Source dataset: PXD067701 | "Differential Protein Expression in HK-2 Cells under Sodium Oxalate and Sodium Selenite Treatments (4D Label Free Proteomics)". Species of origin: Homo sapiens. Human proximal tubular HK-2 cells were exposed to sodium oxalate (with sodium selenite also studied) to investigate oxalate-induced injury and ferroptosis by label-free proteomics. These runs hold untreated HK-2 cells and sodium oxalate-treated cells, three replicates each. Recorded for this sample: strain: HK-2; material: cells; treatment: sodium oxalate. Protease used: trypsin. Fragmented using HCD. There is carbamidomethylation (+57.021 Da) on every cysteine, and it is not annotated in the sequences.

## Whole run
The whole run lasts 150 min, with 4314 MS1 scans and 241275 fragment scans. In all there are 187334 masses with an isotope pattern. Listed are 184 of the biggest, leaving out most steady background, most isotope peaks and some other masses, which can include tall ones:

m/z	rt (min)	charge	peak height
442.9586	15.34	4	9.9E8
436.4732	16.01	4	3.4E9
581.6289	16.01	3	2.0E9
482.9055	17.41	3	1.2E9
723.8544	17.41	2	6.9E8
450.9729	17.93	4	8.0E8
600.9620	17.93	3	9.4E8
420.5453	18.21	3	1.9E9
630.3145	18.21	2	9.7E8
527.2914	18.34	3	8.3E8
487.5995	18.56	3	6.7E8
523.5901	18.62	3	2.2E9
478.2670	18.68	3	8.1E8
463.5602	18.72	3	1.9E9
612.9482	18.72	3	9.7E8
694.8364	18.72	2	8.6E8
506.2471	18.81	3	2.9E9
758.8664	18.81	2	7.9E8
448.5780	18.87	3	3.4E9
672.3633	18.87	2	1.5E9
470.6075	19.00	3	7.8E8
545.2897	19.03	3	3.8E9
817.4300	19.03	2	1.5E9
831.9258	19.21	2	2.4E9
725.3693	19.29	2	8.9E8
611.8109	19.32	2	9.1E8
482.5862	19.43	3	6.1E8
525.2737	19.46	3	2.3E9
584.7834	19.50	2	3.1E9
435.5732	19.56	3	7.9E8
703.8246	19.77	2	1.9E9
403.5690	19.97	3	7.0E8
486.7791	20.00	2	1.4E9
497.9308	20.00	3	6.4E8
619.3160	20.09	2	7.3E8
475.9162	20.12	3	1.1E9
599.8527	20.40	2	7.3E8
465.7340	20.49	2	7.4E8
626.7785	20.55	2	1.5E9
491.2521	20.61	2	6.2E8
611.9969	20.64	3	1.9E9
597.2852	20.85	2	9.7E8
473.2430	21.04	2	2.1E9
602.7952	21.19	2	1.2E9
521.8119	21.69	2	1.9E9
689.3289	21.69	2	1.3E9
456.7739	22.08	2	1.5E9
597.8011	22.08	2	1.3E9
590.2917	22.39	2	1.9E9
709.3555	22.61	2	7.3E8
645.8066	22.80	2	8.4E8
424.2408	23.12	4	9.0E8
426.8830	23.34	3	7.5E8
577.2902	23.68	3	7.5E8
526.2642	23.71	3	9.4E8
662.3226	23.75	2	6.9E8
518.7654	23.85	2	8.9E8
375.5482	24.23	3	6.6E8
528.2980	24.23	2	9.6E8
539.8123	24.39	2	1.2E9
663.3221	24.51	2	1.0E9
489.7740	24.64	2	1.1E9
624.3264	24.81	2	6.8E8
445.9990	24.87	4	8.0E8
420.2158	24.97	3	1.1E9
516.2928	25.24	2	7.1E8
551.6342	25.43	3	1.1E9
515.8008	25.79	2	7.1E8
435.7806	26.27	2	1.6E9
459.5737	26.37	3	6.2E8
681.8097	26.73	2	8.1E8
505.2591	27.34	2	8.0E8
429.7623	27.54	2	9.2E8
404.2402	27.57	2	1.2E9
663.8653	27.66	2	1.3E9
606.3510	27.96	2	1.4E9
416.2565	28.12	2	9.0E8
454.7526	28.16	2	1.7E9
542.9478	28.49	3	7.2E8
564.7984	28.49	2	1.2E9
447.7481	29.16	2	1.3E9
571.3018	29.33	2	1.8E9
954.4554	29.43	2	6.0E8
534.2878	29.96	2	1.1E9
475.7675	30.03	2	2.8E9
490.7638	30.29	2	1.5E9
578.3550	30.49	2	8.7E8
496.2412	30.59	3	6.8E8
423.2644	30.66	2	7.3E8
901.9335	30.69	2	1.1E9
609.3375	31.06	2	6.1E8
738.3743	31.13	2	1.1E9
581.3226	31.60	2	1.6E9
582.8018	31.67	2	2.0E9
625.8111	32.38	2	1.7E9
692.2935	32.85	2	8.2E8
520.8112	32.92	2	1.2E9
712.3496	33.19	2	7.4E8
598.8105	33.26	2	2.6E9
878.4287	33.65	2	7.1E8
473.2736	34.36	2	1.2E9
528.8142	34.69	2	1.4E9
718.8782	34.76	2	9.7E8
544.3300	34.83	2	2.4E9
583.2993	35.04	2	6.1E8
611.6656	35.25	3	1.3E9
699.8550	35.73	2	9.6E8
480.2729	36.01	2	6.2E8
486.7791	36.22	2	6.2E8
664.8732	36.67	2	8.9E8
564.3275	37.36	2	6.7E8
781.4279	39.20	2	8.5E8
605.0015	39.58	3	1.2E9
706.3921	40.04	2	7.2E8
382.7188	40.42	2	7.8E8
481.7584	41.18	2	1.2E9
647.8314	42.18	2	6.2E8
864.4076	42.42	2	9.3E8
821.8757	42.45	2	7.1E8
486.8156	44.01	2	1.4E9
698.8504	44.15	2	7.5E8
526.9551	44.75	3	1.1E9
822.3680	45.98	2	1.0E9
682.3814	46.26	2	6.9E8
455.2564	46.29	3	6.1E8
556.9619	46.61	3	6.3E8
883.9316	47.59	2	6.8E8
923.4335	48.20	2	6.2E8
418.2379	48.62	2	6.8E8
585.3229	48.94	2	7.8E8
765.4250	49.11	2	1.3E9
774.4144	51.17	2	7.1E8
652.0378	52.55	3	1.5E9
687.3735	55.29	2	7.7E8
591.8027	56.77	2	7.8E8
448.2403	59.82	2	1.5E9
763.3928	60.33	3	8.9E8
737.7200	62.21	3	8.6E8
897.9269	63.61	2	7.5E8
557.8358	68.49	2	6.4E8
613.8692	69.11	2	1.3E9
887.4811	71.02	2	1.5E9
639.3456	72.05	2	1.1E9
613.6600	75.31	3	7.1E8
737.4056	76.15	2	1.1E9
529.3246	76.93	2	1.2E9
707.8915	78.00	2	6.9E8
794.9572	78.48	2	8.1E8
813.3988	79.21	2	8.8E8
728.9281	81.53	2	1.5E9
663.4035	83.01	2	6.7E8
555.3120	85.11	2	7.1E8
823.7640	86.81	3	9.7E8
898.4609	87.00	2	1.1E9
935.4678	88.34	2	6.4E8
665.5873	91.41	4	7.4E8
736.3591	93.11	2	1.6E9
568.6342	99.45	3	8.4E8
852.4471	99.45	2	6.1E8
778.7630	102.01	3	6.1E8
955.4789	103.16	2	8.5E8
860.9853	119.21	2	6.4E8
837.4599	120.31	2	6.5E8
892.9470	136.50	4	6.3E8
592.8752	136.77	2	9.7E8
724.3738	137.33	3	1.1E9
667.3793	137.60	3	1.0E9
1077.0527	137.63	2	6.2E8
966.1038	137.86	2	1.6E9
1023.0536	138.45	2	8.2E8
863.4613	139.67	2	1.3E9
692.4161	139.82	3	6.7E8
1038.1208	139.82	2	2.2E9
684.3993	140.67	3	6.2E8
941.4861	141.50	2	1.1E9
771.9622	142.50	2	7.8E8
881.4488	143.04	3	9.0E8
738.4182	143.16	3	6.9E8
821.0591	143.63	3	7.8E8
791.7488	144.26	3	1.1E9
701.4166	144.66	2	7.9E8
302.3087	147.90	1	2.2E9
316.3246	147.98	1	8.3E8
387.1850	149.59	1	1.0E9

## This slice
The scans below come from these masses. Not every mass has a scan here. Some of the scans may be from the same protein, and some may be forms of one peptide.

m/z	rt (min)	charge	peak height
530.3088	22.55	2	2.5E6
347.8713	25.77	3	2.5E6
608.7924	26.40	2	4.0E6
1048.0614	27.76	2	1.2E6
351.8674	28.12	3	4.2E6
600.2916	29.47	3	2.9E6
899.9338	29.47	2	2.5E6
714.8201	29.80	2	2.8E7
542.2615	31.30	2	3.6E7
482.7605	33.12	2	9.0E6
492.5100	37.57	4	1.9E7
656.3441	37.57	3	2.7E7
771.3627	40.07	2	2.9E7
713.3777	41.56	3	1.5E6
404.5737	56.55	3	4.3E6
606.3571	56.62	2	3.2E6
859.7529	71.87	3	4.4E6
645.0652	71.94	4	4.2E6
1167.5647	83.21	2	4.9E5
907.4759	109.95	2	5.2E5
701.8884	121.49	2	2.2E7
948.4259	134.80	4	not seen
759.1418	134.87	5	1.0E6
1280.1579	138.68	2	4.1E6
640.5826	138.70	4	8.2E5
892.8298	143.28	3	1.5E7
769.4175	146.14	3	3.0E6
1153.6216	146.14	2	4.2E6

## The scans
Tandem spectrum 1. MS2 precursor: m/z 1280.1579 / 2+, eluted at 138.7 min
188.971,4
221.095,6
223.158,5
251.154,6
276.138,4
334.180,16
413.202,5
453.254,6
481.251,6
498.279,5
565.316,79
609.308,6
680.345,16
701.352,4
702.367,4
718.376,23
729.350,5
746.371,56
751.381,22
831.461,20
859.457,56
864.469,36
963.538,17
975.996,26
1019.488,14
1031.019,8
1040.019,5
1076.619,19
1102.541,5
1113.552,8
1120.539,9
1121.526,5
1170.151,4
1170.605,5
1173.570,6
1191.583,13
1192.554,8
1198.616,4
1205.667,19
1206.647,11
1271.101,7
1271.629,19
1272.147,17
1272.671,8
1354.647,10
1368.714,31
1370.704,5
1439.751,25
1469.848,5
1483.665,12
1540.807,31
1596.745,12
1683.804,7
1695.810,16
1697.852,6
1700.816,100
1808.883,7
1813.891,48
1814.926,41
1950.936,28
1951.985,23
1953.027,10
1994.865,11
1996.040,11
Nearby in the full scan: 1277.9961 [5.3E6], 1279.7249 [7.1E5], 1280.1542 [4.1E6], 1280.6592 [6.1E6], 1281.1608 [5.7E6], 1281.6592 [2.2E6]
Potential peptides:
  YGLFQHICTAYELVLADGSFVR, probability 99%
Source protein: Delta(24)-sterol reductase (DHCR24, Q15392)
Interpreted peaks: {"y15": 1700.816, "y5": 565.316, "b7": 859.457, "b6": 746.371, "y16": 1813.891, "y8": 864.469, "y12": 1368.714, "y14": 1540.807, "y17++": 975.996, "y13": 1439.751, "a6": 718.376, "y7": 751.381, "a7": 831.461, "y10": 1076.619, "prec-NH3++": 1271.629, "y11": 1205.667, "y9": 963.538, "y6": 680.345, "b14": 1695.810, "b3": 334.180, "b8": 1019.488, "b10": 1191.583, "b12": 1483.665, "b13": 1596.745, "b11": 1354.647, "b9": 1120.539, "y18-H2O++": 1031.019, "y19++": 1113.552, "b15": 1808.883, "y15-NH3": 1683.804, "internal HI": 251.154, "b5": 609.308, "b10-H2O": 1173.570, "a4": 453.254, "b2": 221.095, "b4": 481.251, "y18++": 1040.019, "b6-NH3": 729.350, "b9-H2O": 1102.541, "internal HI-CO": 223.158, "internal FQ": 276.138, "y21++": 1198.616}

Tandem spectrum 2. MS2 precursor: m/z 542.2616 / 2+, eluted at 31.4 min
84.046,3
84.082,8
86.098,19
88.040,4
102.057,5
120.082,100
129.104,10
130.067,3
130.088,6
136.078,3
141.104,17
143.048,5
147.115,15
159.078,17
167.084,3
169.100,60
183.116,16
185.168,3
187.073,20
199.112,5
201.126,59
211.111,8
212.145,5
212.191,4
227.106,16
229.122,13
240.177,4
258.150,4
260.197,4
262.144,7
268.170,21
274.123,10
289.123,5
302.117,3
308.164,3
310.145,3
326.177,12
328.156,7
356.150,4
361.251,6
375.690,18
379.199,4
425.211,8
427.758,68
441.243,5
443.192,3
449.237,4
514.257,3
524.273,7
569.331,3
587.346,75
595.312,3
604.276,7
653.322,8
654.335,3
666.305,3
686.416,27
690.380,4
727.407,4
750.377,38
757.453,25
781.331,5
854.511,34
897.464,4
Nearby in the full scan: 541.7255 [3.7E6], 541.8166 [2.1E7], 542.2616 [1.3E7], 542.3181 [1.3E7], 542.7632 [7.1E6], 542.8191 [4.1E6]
Potential peptides:
  DAFPEVYDK, probability 99%
Source protein: Delta(24)-sterol reductase (DHCR24, Q15392)
Interpreted peaks: {"Imm-F": 120.082, "y6": 750.377, "b2": 187.073, "y6++": 375.690, "a2": 159.078, "y1": 147.115, "internal PEV": 326.177, "y1-H2O": 129.104, "y3": 425.211, "y5": 653.322, "Imm-K-NH3": 84.082, "y4": 524.273, "y2": 262.144, "y1-NH3": 130.088, "Imm-E": 102.057, "y7": 897.464, "a1": 88.040, "Imm-E-H2O": 84.046, "Imm-Y": 136.078, "internal PEV-H2O": 308.164}

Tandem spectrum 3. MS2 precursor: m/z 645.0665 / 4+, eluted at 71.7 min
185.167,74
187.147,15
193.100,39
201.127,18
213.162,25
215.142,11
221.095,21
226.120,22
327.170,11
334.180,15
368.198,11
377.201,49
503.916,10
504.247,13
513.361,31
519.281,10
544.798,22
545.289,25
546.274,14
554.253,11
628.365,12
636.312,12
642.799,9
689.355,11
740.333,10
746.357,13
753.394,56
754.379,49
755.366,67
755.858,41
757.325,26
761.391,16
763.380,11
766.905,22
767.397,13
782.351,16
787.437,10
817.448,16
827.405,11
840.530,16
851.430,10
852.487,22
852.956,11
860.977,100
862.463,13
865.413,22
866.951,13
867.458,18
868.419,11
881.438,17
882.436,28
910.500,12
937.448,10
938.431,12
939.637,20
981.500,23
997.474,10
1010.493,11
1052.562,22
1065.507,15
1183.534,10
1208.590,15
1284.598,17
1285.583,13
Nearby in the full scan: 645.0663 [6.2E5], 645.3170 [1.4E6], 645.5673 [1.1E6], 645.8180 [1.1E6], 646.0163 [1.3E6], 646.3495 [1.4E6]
Potential peptides:
  GYIWNYGTLPQTWEDPHEKDK, probability 90%
Source protein: Inorganic pyrophosphatase 2, mitochondrial (PPA2, Q9H2U2)
Interpreted peaks: {"y12++": 755.366, "y6": 753.394, "y6++": 377.201, "a2": 193.100, "y15-NH3++": 882.436, "internal PQTWED": 757.325, "b2": 221.095, "y10": 1284.598, "b3": 334.180, "y12+++ 13C": 504.247, "y12-H2O++": 746.357, "internal PQT": 327.170, "y7": 868.419, "y6-H2O++": 368.198, "y8": 997.474, "y12+++": 503.916, "y9": 1183.534, "y4": 519.281, "y10++": 642.799}

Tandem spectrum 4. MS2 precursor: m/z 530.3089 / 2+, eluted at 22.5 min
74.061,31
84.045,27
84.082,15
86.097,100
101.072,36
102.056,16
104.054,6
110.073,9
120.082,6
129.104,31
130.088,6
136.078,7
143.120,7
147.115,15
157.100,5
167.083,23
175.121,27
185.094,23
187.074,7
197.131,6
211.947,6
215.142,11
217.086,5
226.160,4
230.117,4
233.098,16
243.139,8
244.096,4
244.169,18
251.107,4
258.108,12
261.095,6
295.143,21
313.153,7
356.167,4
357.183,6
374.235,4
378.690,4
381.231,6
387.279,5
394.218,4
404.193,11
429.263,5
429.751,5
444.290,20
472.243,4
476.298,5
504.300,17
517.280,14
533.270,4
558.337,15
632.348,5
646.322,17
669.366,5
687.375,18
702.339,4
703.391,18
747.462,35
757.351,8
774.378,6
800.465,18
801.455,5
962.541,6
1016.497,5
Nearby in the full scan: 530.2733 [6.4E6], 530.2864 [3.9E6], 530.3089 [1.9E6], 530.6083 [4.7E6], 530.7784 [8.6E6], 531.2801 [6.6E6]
Potential peptides:
  PSQPGLVHPK, probability 99%
Source protein: Delta(24)-sterol reductase (DHCR24, Q15392)
Interpreted peaks: {"Imm-L/I": 86.097, "Imm-Q": 101.072, "y7": 747.462, "y1-H2O": 129.104, "Imm-Q-NH3": 84.045, "b2": 185.094, "b2-H2O": 167.083, "b3-H2O": 295.143, "y2": 244.169, "internal PGLVH": 504.300, "Imm-K-NH3": 84.082, "y1": 147.115, "Imm-H": 110.073, "b3": 313.153, "y3": 381.231, "y9": 962.541, "y1-NH3": 130.088, "y8-NH3++": 429.751, "a2": 157.100, "y7++": 374.235, "y2-H2O": 226.160}

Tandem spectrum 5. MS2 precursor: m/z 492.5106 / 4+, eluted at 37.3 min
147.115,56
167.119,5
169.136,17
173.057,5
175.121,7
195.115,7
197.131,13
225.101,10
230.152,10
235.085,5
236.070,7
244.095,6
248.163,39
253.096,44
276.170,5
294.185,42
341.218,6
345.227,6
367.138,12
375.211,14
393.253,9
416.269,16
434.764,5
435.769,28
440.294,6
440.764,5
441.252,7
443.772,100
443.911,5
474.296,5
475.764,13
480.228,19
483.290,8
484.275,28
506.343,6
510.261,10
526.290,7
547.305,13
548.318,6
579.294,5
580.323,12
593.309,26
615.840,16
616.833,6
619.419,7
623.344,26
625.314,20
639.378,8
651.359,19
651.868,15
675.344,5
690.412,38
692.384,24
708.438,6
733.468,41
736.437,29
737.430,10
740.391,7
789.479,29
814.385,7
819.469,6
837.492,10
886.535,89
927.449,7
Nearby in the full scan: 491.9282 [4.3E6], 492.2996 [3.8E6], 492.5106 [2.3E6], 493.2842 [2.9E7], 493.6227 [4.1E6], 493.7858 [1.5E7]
Potential peptides:
  LYEQHHVVQDMLVPMK, probability 90%
Source protein: Delta(24)-sterol reductase (DHCR24, Q15392)
Interpreted peaks: {"y1": 147.115, "y5++": 294.185, "b10++": 625.314, "y3": 375.211, "y10++": 580.323, "y15++": 927.449}
Likely interfering peptide: GDAAVRDELMAAVR, charge 3, m/z 491.93; its peaks: b2 173.057, y1 175.121, b3 244.095, y3 345.227, y4 416.269, y5 547.305

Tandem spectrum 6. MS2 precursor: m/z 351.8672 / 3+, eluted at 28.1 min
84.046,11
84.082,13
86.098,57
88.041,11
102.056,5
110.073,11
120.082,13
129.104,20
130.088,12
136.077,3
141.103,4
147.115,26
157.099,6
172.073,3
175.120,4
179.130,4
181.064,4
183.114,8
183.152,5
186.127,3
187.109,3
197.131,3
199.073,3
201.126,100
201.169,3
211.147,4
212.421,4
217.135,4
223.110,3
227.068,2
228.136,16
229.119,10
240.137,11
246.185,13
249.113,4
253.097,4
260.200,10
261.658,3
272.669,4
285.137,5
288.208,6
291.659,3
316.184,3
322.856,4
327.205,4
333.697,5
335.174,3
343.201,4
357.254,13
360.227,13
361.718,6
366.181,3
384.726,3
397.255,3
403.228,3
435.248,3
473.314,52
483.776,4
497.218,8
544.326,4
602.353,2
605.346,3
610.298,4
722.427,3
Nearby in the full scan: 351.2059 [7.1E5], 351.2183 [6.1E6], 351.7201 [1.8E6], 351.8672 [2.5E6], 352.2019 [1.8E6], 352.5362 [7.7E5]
Potential peptides:
  SPFHDIPLK, probability 99%
Source protein: Inorganic pyrophosphatase 2, mitochondrial (PPA2, Q9H2U2)
Interpreted peaks: {"Imm-L/I": 86.098, "y1": 147.115, "y1-H2O": 129.104, "Imm-K-NH3": 84.082, "Imm-F": 120.082, "y3": 357.254, "y1-NH3": 130.088, "Imm-H": 110.073, "Imm-D": 88.041, "y2": 260.200, "internal PFHD": 497.218, "y6++": 361.718, "a2": 157.099, "y3++": 179.130, "y8+++": 322.856, "y8++": 483.776, "internal HDI": 366.181, "y7++": 435.248, "y6": 722.427}

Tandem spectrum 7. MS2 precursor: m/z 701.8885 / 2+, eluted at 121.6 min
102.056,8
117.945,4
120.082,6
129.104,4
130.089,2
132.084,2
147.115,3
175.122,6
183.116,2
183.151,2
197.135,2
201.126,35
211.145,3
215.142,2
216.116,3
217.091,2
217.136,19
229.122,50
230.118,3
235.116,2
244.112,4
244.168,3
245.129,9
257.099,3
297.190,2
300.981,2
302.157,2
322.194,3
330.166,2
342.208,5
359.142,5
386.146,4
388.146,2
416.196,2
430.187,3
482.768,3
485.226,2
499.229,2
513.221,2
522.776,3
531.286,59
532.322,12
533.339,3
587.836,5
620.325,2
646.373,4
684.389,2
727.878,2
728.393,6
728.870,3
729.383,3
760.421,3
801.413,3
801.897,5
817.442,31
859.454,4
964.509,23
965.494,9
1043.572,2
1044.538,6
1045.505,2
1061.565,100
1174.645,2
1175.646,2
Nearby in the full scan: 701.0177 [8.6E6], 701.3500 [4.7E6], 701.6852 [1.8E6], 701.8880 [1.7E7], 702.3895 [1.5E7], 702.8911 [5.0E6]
Potential peptides:
  DIIPFGNNPIFR, probability 99%
Source protein: Delta(24)-sterol reductase (DHCR24, Q15392)
Interpreted peaks: {"y9": 1061.565, "y9++": 531.286, "b2": 229.122, "a2": 201.126, "y7": 817.442, "y8": 964.509, "y4": 532.322, "Imm-F": 120.082, "y9-NH3": 1044.538, "y1": 175.122, "y10++": 587.836, "b3": 342.208, "y5": 646.373, "y9-NH3++": 522.776, "y6": 760.421, "y2": 322.194, "y8++": 482.768, "internal IP": 211.145, "internal IP-CO": 183.151, "internal PFGN": 416.196, "y10 13C": 1175.646, "y10": 1174.645}

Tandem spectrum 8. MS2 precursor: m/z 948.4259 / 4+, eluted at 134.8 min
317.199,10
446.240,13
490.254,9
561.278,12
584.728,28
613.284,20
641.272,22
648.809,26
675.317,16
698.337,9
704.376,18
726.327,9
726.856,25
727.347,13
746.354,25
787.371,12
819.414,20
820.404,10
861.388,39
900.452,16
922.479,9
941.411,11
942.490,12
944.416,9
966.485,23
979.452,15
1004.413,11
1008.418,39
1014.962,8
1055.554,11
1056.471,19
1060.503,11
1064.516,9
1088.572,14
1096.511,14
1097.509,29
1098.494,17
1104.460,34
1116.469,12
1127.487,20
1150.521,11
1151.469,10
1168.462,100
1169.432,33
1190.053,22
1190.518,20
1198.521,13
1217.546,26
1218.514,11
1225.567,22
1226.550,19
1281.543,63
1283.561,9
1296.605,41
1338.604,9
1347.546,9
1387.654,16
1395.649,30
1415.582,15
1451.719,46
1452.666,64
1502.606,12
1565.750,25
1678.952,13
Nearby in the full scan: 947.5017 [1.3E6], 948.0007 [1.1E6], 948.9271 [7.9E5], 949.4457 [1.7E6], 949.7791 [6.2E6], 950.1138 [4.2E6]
Potential peptides:
  SVHGFQMLYADCYMNREEFWEMFDGSLYHK, probability 90%
Source protein: Delta(24)-sterol reductase (DHCR24, Q15392)
Interpreted peaks: {"y9": 1097.509, "y8": 966.485, "y7": 819.414, "y10": 1226.550, "y6": 704.376, "b8": 900.452, "b7": 787.371, "b18++": 1116.469, "b21++": 1347.546}

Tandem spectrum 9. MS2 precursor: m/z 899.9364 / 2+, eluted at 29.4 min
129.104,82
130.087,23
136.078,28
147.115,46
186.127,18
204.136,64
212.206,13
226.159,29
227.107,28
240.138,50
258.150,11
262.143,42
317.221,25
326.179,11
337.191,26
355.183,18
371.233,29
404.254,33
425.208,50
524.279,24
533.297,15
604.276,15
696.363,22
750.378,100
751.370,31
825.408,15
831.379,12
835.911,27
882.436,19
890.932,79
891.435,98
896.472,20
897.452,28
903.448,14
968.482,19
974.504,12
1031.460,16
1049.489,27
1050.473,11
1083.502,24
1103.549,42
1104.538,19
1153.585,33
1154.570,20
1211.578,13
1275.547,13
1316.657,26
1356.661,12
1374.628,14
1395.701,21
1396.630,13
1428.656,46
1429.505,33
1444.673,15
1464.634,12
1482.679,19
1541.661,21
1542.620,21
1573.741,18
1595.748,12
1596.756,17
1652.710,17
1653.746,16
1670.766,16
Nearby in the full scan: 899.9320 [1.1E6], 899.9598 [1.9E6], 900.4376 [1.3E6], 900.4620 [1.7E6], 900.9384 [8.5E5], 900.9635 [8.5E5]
Against scan 2, this peptide measures about 715.35 Da heavier. Recurring here: scan 2's y1, y2, y3, y4, y6 and y7.
Potential peptides:
  EKLGCQDAFPEVYDK, probability 99%
Source protein: Delta(24)-sterol reductase (DHCR24, Q15392)
Interpreted peaks: {"y6": 750.378, "prec-NH3++": 891.435, "y1-H2O": 129.104, "prec-H2O++": 890.932, "y3": 425.208, "b2-H2O": 240.138, "y1": 147.115, "y12": 1428.656, "y2": 262.143, "b3": 371.233, "Imm-Y": 136.078, "y7": 897.452, "b9": 1049.489, "y9": 1083.502, "y4": 524.279, "y1-NH3": 130.087, "y8": 968.482, "b9-H2O": 1031.460, "b12": 1374.628, "y10": 1211.578, "b7": 831.379, "b12-H2O": 1356.661, "internal PEV": 326.179, "b2": 258.150}

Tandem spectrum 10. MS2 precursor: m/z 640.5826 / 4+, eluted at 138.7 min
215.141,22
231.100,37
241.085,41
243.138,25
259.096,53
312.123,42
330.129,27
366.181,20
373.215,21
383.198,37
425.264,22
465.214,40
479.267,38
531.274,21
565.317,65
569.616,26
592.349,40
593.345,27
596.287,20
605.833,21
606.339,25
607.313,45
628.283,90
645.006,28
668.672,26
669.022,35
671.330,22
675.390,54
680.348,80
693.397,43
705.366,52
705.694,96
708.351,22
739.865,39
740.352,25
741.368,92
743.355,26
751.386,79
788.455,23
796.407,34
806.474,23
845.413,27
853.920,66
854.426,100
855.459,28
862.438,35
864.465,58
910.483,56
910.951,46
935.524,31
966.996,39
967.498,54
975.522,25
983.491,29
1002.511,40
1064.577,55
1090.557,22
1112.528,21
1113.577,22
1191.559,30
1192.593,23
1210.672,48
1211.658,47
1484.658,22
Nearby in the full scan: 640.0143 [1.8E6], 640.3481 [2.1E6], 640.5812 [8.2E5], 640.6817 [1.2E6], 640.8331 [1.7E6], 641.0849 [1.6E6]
Same neutral mass as scan 1, at another charge and at about the same time. Recurring here: that scan's b10, y5, y6, y7, y8 and y19++.
Potential peptides:
  YGLFQHICTAYELVLADGSFVR, probability 60%
Source protein: Delta(24)-sterol reductase (DHCR24, Q15392), if the peptide is right
Interpreted peaks: {"y6": 680.348, "y7": 751.386, "y5": 565.317, "y8": 864.465, "y17-NH3++": 967.498, "y17-H2O++": 966.996, "b10": 1191.559, "y19++": 1113.577, "b10++": 596.287}

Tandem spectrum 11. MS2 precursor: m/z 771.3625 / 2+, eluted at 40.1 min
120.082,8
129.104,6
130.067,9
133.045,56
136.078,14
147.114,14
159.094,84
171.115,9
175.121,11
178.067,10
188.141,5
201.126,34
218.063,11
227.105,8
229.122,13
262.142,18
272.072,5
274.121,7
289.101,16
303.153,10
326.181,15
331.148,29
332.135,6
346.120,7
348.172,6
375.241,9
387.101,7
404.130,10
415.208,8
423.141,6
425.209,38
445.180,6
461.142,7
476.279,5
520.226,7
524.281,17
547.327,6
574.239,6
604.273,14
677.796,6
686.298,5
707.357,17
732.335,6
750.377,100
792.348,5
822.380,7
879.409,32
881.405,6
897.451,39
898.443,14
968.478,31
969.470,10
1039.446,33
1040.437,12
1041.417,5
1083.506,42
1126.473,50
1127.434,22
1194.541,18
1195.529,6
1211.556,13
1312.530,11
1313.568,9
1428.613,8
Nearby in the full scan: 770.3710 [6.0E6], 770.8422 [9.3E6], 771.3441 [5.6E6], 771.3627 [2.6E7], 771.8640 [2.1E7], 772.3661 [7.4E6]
Relative to scan 9, this peptide measures about 257.15 Da lighter. Recurring here: that scan's y2, y3, y4, y6, y7, y8, y9 and y10. Moved by the same mass: that scan's b7 to 574.239 (b5 here), b9 to 792.348 (b7 here).
Potential peptides:
  LGCQDAFPEVYDK, probability 99%
Source protein: Delta(24)-sterol reductase (DHCR24, Q15392)
Interpreted peaks: {"y6": 750.377, "Imm-C(cam)": 133.045, "y9": 1083.506, "y7": 897.451, "y3": 425.209, "internal EV-CO": 201.126, "y8": 968.478, "b3": 331.148, "y10-NH3": 1194.541, "y2": 262.142, "y4": 524.281, "internal CQ": 289.101, "y1": 147.114, "Imm-Y": 136.078, "internal PEVYD": 604.273, "y10": 1211.556, "internal EV": 229.122, "internal GC": 218.063, "internal CQD": 404.130, "a3": 303.153, "b2": 171.115, "internal PE": 227.105, "y12": 1428.613, "Imm-F": 120.082, "internal GCQ": 346.120, "b5": 574.239, "y11-NH3++": 677.796, "y1-H2O": 129.104, "y11++": 686.298, "b7": 792.348}

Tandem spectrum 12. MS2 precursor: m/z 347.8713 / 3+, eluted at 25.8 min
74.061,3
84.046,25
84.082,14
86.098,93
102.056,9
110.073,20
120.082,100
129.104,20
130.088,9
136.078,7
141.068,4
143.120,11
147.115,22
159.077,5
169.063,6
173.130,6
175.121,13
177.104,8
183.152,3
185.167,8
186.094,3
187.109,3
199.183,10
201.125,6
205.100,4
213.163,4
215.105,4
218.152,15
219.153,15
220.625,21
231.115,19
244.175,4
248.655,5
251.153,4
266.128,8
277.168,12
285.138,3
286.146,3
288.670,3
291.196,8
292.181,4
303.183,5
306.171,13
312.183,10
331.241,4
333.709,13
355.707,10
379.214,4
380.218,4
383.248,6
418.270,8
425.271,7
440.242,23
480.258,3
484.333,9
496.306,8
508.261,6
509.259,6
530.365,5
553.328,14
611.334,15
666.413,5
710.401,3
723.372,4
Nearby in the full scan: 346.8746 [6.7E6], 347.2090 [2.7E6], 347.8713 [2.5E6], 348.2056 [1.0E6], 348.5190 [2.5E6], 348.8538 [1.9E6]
Potential peptides:
  EFVLIHQR, probability 99%
Source protein: Delta(24)-sterol reductase (DHCR24, Q15392)
Interpreted peaks: {"Imm-F": 120.082, "Imm-L/I": 86.098, "Imm-E-H2O": 84.046, "y3": 440.242, "y3++": 220.625, "Imm-H": 110.073, "y4": 553.328, "y5++": 333.709, "y1": 175.121, "y4++": 277.168, "a1": 102.056, "internal VL-CO": 185.167, "internal HQ": 266.128, "y6++": 383.248, "y2": 303.183, "y5": 666.413, "internal IH": 251.153, "internal VL": 213.163, "internal IHQ": 379.214}

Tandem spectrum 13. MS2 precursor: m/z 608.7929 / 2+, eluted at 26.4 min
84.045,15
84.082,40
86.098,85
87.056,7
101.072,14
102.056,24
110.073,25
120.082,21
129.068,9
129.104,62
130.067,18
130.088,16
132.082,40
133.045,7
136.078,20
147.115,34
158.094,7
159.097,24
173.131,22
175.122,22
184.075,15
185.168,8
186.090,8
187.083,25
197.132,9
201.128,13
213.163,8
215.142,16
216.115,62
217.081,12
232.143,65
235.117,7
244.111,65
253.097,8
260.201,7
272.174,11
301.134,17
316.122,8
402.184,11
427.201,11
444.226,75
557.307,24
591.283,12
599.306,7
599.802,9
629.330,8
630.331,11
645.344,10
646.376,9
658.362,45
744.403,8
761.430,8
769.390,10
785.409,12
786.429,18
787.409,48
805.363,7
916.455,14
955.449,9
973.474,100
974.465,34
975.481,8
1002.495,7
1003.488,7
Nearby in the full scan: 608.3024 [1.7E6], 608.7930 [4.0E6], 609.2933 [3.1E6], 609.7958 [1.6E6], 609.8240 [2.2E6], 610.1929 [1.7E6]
Potential peptides:
  GWGEETLPDGR, probability 99%
Source protein: Tubulointerstitial nephritis antigen-like (TINAGL1, Q9GZM7)
Interpreted peaks: {"y9": 973.474, "Imm-L/I": 86.098, "y4": 444.226, "y2": 232.143, "b2": 244.111, "a2": 216.115, "y7": 787.409, "y6": 658.362, "y5": 557.307, "Imm-E": 102.056, "Imm-W": 159.097, "y1": 175.122, "b3": 301.134, "internal TL": 215.142, "Imm-E-H2O": 84.045, "y8": 916.455, "y4-NH3": 427.201, "y7-H2O": 769.390, "y9-H2O": 955.449, "internal TL-H2O": 197.132, "y1-NH3": 158.094}

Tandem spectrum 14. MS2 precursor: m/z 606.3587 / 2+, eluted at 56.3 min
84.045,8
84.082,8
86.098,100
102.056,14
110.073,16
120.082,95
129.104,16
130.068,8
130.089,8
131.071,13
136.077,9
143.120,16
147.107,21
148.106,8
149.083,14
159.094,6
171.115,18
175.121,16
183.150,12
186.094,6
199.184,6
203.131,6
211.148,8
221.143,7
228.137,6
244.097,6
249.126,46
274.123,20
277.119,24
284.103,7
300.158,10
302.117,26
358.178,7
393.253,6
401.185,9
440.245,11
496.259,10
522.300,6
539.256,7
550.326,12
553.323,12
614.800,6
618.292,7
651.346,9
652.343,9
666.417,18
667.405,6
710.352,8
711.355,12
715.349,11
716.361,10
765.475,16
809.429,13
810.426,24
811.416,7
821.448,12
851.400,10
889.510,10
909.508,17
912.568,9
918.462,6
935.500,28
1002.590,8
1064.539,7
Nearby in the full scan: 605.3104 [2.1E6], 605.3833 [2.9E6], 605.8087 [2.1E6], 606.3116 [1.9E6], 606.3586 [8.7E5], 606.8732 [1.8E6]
Compared with scan 12, this peptide measures about 170.11 Da heavier. Recurring here: that scan's y1, y3, y4 and y5.
Potential peptides:
  GLEFVLIHQR, probability 99%
Source protein: Delta(24)-sterol reductase (DHCR24, Q15392)
Interpreted peaks: {"Imm-L/I": 86.098, "Imm-F": 120.082, "y5": 666.417, "b2": 171.115, "b8": 909.508, "Imm-H": 110.073, "y1": 175.121, "a2": 143.120, "y6": 765.475, "Imm-E": 102.056, "y4": 553.323, "y3": 440.245, "b3": 300.158, "Imm-E-H2O": 84.045}

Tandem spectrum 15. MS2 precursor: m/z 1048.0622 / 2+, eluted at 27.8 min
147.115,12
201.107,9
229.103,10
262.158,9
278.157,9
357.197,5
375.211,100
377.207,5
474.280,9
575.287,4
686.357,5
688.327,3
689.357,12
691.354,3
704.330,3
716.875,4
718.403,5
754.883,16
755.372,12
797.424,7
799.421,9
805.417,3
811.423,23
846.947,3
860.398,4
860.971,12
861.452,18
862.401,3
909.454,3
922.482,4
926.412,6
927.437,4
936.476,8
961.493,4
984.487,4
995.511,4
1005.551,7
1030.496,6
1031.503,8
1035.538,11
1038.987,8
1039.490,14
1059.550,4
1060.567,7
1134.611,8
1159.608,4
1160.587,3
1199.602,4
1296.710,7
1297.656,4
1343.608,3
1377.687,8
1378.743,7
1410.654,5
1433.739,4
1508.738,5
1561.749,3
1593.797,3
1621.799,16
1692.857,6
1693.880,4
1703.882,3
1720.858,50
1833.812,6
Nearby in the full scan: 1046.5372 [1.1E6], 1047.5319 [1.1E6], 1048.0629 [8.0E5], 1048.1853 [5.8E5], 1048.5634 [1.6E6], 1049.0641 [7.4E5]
Against scan 5, the neutral mass is about 128.10 Da heavier. Recurring here: scan 5's y1 and y3. Moved by the same mass, divided by the ion's charge: scan 5's b10++ to 689.357 (b11++ here).
Potential peptides:
  KLYEQHHVVQDMLVPMK, probability 99%
Source protein: Delta(24)-sterol reductase (DHCR24, Q15392)
Interpreted peaks: {"y3": 375.211, "b14": 1720.858, "b13++": 811.423, "b12++": 754.883, "b13": 1621.799, "b11++": 689.357, "y1": 147.115, "b8": 1035.538, "internal PM": 229.103, "y4": 474.280, "b6": 799.421, "y2": 278.157, "internal PM-CO": 201.107, "b7": 936.476, "b9": 1134.611, "b11": 1377.687, "y11": 1296.710, "y9": 1060.567, "y6": 718.403, "b12": 1508.738, "y3-H2O": 357.197, "y12": 1433.739, "y8": 961.493, "y10": 1159.608, "b14-NH3": 1703.882}

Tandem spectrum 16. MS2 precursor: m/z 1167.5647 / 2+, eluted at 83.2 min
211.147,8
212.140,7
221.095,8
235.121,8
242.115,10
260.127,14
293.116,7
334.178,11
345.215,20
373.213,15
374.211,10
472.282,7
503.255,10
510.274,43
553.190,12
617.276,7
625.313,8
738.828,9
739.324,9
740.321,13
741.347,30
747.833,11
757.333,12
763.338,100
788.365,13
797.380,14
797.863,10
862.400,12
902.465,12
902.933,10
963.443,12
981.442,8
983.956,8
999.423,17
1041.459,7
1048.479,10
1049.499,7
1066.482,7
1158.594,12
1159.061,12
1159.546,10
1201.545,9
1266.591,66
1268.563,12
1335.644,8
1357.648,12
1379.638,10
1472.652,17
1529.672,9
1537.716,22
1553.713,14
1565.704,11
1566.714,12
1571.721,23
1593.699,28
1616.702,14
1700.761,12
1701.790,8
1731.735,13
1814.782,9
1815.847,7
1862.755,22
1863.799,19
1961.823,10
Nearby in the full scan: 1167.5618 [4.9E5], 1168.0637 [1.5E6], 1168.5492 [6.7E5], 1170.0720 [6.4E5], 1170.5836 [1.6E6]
Compared with scan 3, this peptide measures about 243.12 Da lighter. Recurring here: scan 3's b2 and b3. Shifted by that mass: scan 3's y6 to 510.274 (y4 here), y10 to 1041.459 (y8 here).
Potential peptides:
  GYIWNYGTLPQTWEDPHEK, probability 90%
Source protein: Inorganic pyrophosphatase 2, mitochondrial (PPA2, Q9H2U2)
Interpreted peaks: {"y10": 1266.591, "y4": 510.274, "y13": 1537.716, "y14": 1700.761, "b3": 334.178, "y11": 1379.638, "y17-H2O++": 1048.479, "b2": 221.095, "y8": 1041.459, "b5-NH3": 617.276}

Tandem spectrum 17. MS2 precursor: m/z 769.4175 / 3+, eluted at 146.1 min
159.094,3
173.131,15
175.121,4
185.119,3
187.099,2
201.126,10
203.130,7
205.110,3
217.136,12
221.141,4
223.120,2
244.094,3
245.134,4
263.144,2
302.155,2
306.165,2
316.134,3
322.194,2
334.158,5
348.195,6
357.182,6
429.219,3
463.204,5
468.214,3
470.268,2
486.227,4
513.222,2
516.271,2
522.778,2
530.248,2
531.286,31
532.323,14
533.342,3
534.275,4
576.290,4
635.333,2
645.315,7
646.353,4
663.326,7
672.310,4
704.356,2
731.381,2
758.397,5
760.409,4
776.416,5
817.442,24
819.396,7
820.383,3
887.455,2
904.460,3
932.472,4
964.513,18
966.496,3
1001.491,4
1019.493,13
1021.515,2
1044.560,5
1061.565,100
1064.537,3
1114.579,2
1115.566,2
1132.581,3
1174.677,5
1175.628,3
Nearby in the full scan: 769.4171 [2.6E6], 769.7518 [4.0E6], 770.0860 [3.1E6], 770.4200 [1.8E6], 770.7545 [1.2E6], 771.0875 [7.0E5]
Against scan 7, this peptide measures about 903.47 Da heavier. Recurring here: that scan's y1, y2, y4, y6, y7, y8, y9 and y9++. Moved by the same mass: that scan's b2 to 1132.581 (b9 here).
Potential peptides:
  SIFWELQDIIPFGNNPIFR, probability 99%
Source protein: Delta(24)-sterol reductase (DHCR24, Q15392)
Interpreted peaks: {"y9": 1061.565, "y9++": 531.286, "y7": 817.442, "y8": 964.513, "a2": 173.131, "y4": 532.323, "b8": 1019.493, "b2": 201.126, "b5": 663.326, "b5-H2O": 645.315, "internal LQD": 357.182, "b3": 348.195, "b6-H2O": 758.397, "y17-H2O++": 1044.560, "b6": 776.416, "internal FWE": 463.204, "internal FW": 334.158, "internal IFWE": 576.290, "y6": 760.409, "b4": 534.275, "y1": 175.121, "internal ELQD": 486.227, "b8-H2O": 1001.491, "Imm-W": 159.094, "b7": 904.460, "b9": 1132.581, "internal WE": 316.134, "internal QD": 244.094, "internal WEL": 429.219, "y2": 322.194, "internal FW-CO": 306.165, "internal LQDI": 470.268, "internal PFG": 302.155, "b4-H2O": 516.271, "y9-NH3++": 522.778, "b9-NH3": 1115.566, "b9-H2O": 1114.579}

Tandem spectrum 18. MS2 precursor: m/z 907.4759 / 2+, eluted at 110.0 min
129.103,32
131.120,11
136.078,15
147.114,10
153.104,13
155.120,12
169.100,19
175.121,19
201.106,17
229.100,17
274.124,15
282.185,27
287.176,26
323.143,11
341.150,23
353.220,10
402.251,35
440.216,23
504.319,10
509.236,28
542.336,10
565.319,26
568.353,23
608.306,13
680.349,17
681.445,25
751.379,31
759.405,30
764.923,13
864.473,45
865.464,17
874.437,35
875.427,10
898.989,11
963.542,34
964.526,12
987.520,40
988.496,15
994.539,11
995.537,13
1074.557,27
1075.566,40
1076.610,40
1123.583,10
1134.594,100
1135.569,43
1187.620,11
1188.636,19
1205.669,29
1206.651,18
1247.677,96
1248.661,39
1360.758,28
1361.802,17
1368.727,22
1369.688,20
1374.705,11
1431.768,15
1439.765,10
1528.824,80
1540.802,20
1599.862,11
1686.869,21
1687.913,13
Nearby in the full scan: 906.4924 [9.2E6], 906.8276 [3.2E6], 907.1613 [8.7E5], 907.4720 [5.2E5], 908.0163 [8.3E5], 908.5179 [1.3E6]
Relative to scan 1, the neutral mass is about 745.36 Da lighter. Shared peaks include scan 1's y7, y8, y9, y10, y11, y12, y13 and y14. Shifted by that mass: that scan's b8 to 274.124 (b2 here).
Potential peptides:
  ICTAYELVLADGSFVR, probability 99%
Source protein: Delta(24)-sterol reductase (DHCR24, Q15392)
Interpreted peaks: {"b10": 1134.594, "y8": 864.473, "y10": 1076.610, "y9": 963.542, "y7": 751.379, "y11": 1205.669, "y5": 565.319, "y12": 1368.727, "y14": 1540.802, "y1": 175.121, "y11-NH3": 1188.636, "y6": 680.349, "b2": 274.124, "Imm-Y": 136.078, "y11-H2O": 1187.620, "y13": 1439.765}

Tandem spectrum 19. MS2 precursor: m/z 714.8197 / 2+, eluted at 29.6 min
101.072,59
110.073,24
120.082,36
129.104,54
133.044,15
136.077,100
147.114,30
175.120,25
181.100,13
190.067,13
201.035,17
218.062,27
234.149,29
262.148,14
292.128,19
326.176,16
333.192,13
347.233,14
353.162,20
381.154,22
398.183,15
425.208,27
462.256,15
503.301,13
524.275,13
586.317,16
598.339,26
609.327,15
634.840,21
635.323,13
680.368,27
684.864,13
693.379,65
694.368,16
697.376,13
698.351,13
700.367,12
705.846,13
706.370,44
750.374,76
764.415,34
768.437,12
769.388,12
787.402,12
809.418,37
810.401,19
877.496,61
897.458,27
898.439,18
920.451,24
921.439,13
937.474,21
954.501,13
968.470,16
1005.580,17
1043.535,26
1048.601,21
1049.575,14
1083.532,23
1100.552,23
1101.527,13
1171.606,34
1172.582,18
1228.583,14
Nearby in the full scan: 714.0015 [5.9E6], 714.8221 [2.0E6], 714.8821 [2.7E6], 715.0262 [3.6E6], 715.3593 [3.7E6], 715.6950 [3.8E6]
Against scan 11, the neutral mass is about 113.09 Da lighter. Shared peaks include that scan's y1, y3, y4, y6 and y8. Shifted by that mass: scan 11's b3 to 218.062 (b2 here).
Potential peptides:
  GCQDAFPEVYDK, probability 99%
Source protein: Delta(24)-sterol reductase (DHCR24, Q15392)
Interpreted peaks: {"Imm-Y": 136.077, "y6": 750.374, "Imm-Q": 101.072, "y1-H2O": 129.104, "Imm-F": 120.082, "y1": 147.114, "b2": 218.062, "y3": 425.208, "y8": 968.470, "internal PEV": 326.176, "Imm-C(cam)": 133.044, "a2": 190.067, "y4": 524.275}

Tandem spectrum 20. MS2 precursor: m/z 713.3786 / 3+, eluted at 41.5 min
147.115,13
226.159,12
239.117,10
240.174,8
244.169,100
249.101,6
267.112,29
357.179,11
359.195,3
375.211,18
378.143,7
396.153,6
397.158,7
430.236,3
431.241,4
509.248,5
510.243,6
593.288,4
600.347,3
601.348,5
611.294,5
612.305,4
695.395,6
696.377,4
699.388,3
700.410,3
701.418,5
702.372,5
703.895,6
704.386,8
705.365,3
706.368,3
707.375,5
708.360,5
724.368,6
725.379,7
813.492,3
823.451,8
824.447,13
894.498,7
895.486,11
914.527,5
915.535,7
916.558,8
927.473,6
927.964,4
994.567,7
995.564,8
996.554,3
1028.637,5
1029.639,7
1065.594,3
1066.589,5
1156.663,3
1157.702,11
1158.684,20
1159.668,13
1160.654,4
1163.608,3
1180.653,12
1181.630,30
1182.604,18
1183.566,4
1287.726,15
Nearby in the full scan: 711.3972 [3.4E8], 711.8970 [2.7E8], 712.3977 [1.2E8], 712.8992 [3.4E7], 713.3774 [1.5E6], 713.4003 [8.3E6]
Potential peptides: unassigned

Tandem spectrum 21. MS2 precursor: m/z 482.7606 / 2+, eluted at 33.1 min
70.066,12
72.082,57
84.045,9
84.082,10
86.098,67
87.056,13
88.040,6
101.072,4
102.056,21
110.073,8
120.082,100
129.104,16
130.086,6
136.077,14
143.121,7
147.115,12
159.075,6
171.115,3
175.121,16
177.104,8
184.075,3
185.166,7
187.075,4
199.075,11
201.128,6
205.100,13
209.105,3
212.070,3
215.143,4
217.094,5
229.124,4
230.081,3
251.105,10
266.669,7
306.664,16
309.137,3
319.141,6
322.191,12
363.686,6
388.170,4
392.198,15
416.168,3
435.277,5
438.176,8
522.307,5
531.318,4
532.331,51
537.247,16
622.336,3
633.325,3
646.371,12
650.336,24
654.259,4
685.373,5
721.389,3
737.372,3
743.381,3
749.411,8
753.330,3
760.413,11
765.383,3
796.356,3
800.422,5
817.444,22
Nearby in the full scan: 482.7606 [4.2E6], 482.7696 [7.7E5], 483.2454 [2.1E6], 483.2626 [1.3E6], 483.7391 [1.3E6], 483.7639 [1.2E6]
Compared with scan 7, this peptide measures about 438.26 Da lighter. Recurring here: that scan's y1, y2, y4, y5, y6 and y7.
Potential peptides:
  FGNNPIFR, probability 99%
Source protein: Delta(24)-sterol reductase (DHCR24, Q15392)
Interpreted peaks: {"Imm-F": 120.082, "Imm-L/I": 86.098, "y4": 532.331, "y7": 817.444, "y1": 175.121, "Imm-N": 87.056, "b2": 205.100, "y5": 646.371, "Imm-P": 70.066, "y2": 322.191, "y6": 760.413, "a2": 177.104, "y4++": 266.669, "b3": 319.141, "y7-NH3": 800.422, "y3": 435.277}

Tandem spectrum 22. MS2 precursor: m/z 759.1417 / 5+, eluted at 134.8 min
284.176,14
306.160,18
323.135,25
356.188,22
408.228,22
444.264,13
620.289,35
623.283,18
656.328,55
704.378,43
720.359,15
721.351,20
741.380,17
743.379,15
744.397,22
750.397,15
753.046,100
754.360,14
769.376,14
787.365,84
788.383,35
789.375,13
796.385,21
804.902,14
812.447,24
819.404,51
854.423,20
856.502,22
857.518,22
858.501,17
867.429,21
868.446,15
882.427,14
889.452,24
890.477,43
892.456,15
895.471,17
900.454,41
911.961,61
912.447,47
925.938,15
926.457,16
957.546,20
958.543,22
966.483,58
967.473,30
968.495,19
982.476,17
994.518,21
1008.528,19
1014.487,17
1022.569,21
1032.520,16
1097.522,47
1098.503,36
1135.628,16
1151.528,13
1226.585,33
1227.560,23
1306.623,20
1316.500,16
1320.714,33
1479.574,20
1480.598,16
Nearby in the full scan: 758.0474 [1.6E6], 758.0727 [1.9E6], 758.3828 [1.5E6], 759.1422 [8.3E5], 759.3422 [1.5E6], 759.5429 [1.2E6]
Potential peptides:
  SVHGFQMLYADCYMNREEFWEMFDGSLYHK via the M+1 peak, probability 55%
Source protein: Delta(24)-sterol reductase (DHCR24, Q15392), if the peptide is right
Interpreted peaks: {"b7": 787.365, "y8": 966.483, "b6": 656.328, "y7": 819.404, "y9": 1097.522, "y6": 704.378, "b8": 900.454, "y10": 1226.585, "b3-H2O": 306.160, "y2": 284.176, "b8-H2O": 882.427}

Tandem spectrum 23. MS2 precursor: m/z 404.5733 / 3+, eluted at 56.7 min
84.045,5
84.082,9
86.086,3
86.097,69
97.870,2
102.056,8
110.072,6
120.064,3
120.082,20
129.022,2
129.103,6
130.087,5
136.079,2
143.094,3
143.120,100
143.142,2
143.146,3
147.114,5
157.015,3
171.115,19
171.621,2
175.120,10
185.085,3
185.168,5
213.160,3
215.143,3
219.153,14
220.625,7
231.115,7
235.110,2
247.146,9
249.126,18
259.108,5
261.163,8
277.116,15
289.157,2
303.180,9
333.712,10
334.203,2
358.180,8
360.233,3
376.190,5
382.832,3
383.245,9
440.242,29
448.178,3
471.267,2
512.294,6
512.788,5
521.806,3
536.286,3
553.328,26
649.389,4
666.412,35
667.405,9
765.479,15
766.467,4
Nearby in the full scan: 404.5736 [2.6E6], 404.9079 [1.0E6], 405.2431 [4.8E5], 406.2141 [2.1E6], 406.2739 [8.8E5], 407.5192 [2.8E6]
Same neutral mass as scan 14, at another charge and at about the same time. Recurring here: that scan's b2, y1, y3, y4, y5 and y6.
Potential peptides:
  GLEFVLIHQR, probability 99%
Source protein: Delta(24)-sterol reductase (DHCR24, Q15392)
Interpreted peaks: {"a2": 143.120, "Imm-L/I": 86.097, "y5": 666.412, "y3": 440.242, "y4": 553.328, "Imm-F": 120.082, "b2": 171.115, "y6": 765.479, "internal FV-CO": 219.153, "y1": 175.120, "y5++": 333.712, "y2": 303.180, "y6++": 383.245, "internal FV": 247.146, "Imm-E": 102.056, "internal EFV-H2O": 358.180, "y3++": 220.625, "y8-H2O++": 512.294, "Imm-H": 110.072, "internal EFV": 376.190, "internal VL-CO": 185.168, "y8-NH3++": 512.788, "Imm-E-H2O": 84.045, "y5-NH3": 649.389, "internal VL": 213.160, "internal FVL": 360.233}

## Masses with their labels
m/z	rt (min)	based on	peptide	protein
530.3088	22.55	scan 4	PSQPGLVHPK	DHCR24
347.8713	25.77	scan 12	EFVLIHQR	DHCR24
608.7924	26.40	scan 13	GWGEETLPDGR	TINAGL1
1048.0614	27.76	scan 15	KLYEQHHVVQDMLVPMK	DHCR24
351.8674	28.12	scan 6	SPFHDIPLK	PPA2
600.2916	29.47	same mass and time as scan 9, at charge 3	EKLGCQDAFPEVYDK	DHCR24
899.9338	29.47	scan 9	EKLGCQDAFPEVYDK	DHCR24
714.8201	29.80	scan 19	GCQDAFPEVYDK	DHCR24
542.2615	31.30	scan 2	DAFPEVYDK	DHCR24
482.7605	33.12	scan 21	FGNNPIFR	DHCR24
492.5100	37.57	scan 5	LYEQHHVVQDMLVPMK	DHCR24
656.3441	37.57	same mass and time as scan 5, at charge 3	LYEQHHVVQDMLVPMK	DHCR24
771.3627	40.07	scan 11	LGCQDAFPEVYDK	DHCR24
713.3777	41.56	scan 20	unknown	-
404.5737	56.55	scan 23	GLEFVLIHQR	DHCR24
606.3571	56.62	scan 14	GLEFVLIHQR	DHCR24
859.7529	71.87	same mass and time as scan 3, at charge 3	GYIWNYGTLPQTWEDPHEKDK	PPA2
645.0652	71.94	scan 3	GYIWNYGTLPQTWEDPHEKDK	PPA2
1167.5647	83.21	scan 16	GYIWNYGTLPQTWEDPHEK	PPA2
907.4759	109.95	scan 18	ICTAYELVLADGSFVR	DHCR24
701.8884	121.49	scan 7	DIIPFGNNPIFR	DHCR24
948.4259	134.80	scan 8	SVHGFQMLYADCYMNREEFWEMFDGSLYHK	DHCR24
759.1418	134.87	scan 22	SVHGFQMLYADCYMNREEFWEMFDGSLYHK via the M+1 peak (uncertain)	DHCR24, if the peptide is right
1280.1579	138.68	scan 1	YGLFQHICTAYELVLADGSFVR	DHCR24
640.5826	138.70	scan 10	YGLFQHICTAYELVLADGSFVR (uncertain)	DHCR24, if the peptide is right
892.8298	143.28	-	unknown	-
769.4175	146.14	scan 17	SIFWELQDIIPFGNNPIFR	DHCR24
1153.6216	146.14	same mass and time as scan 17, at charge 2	SIFWELQDIIPFGNNPIFR	DHCR24

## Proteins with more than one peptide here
- Scans 1, 2, 4, 5, 7, 8, 9, 11, 12, 14, 15, 17, 18, 19, 21 and 23: 15 peptides of Delta(24)-sterol reductase (DHCR24, Q15392). These scans cover residues 22-31, 180-201, 334-352, 376-392, 418-427, 463-492 and 495-509 of its 516 residues. Scans 10 and 22 may belong here too.
- Scans 3, 6 and 16: 3 peptides of Inorganic pyrophosphatase 2, mitochondrial (PPA2, Q9H2U2). These scans cover residues 61-69 and 137-157 of its 334 residues.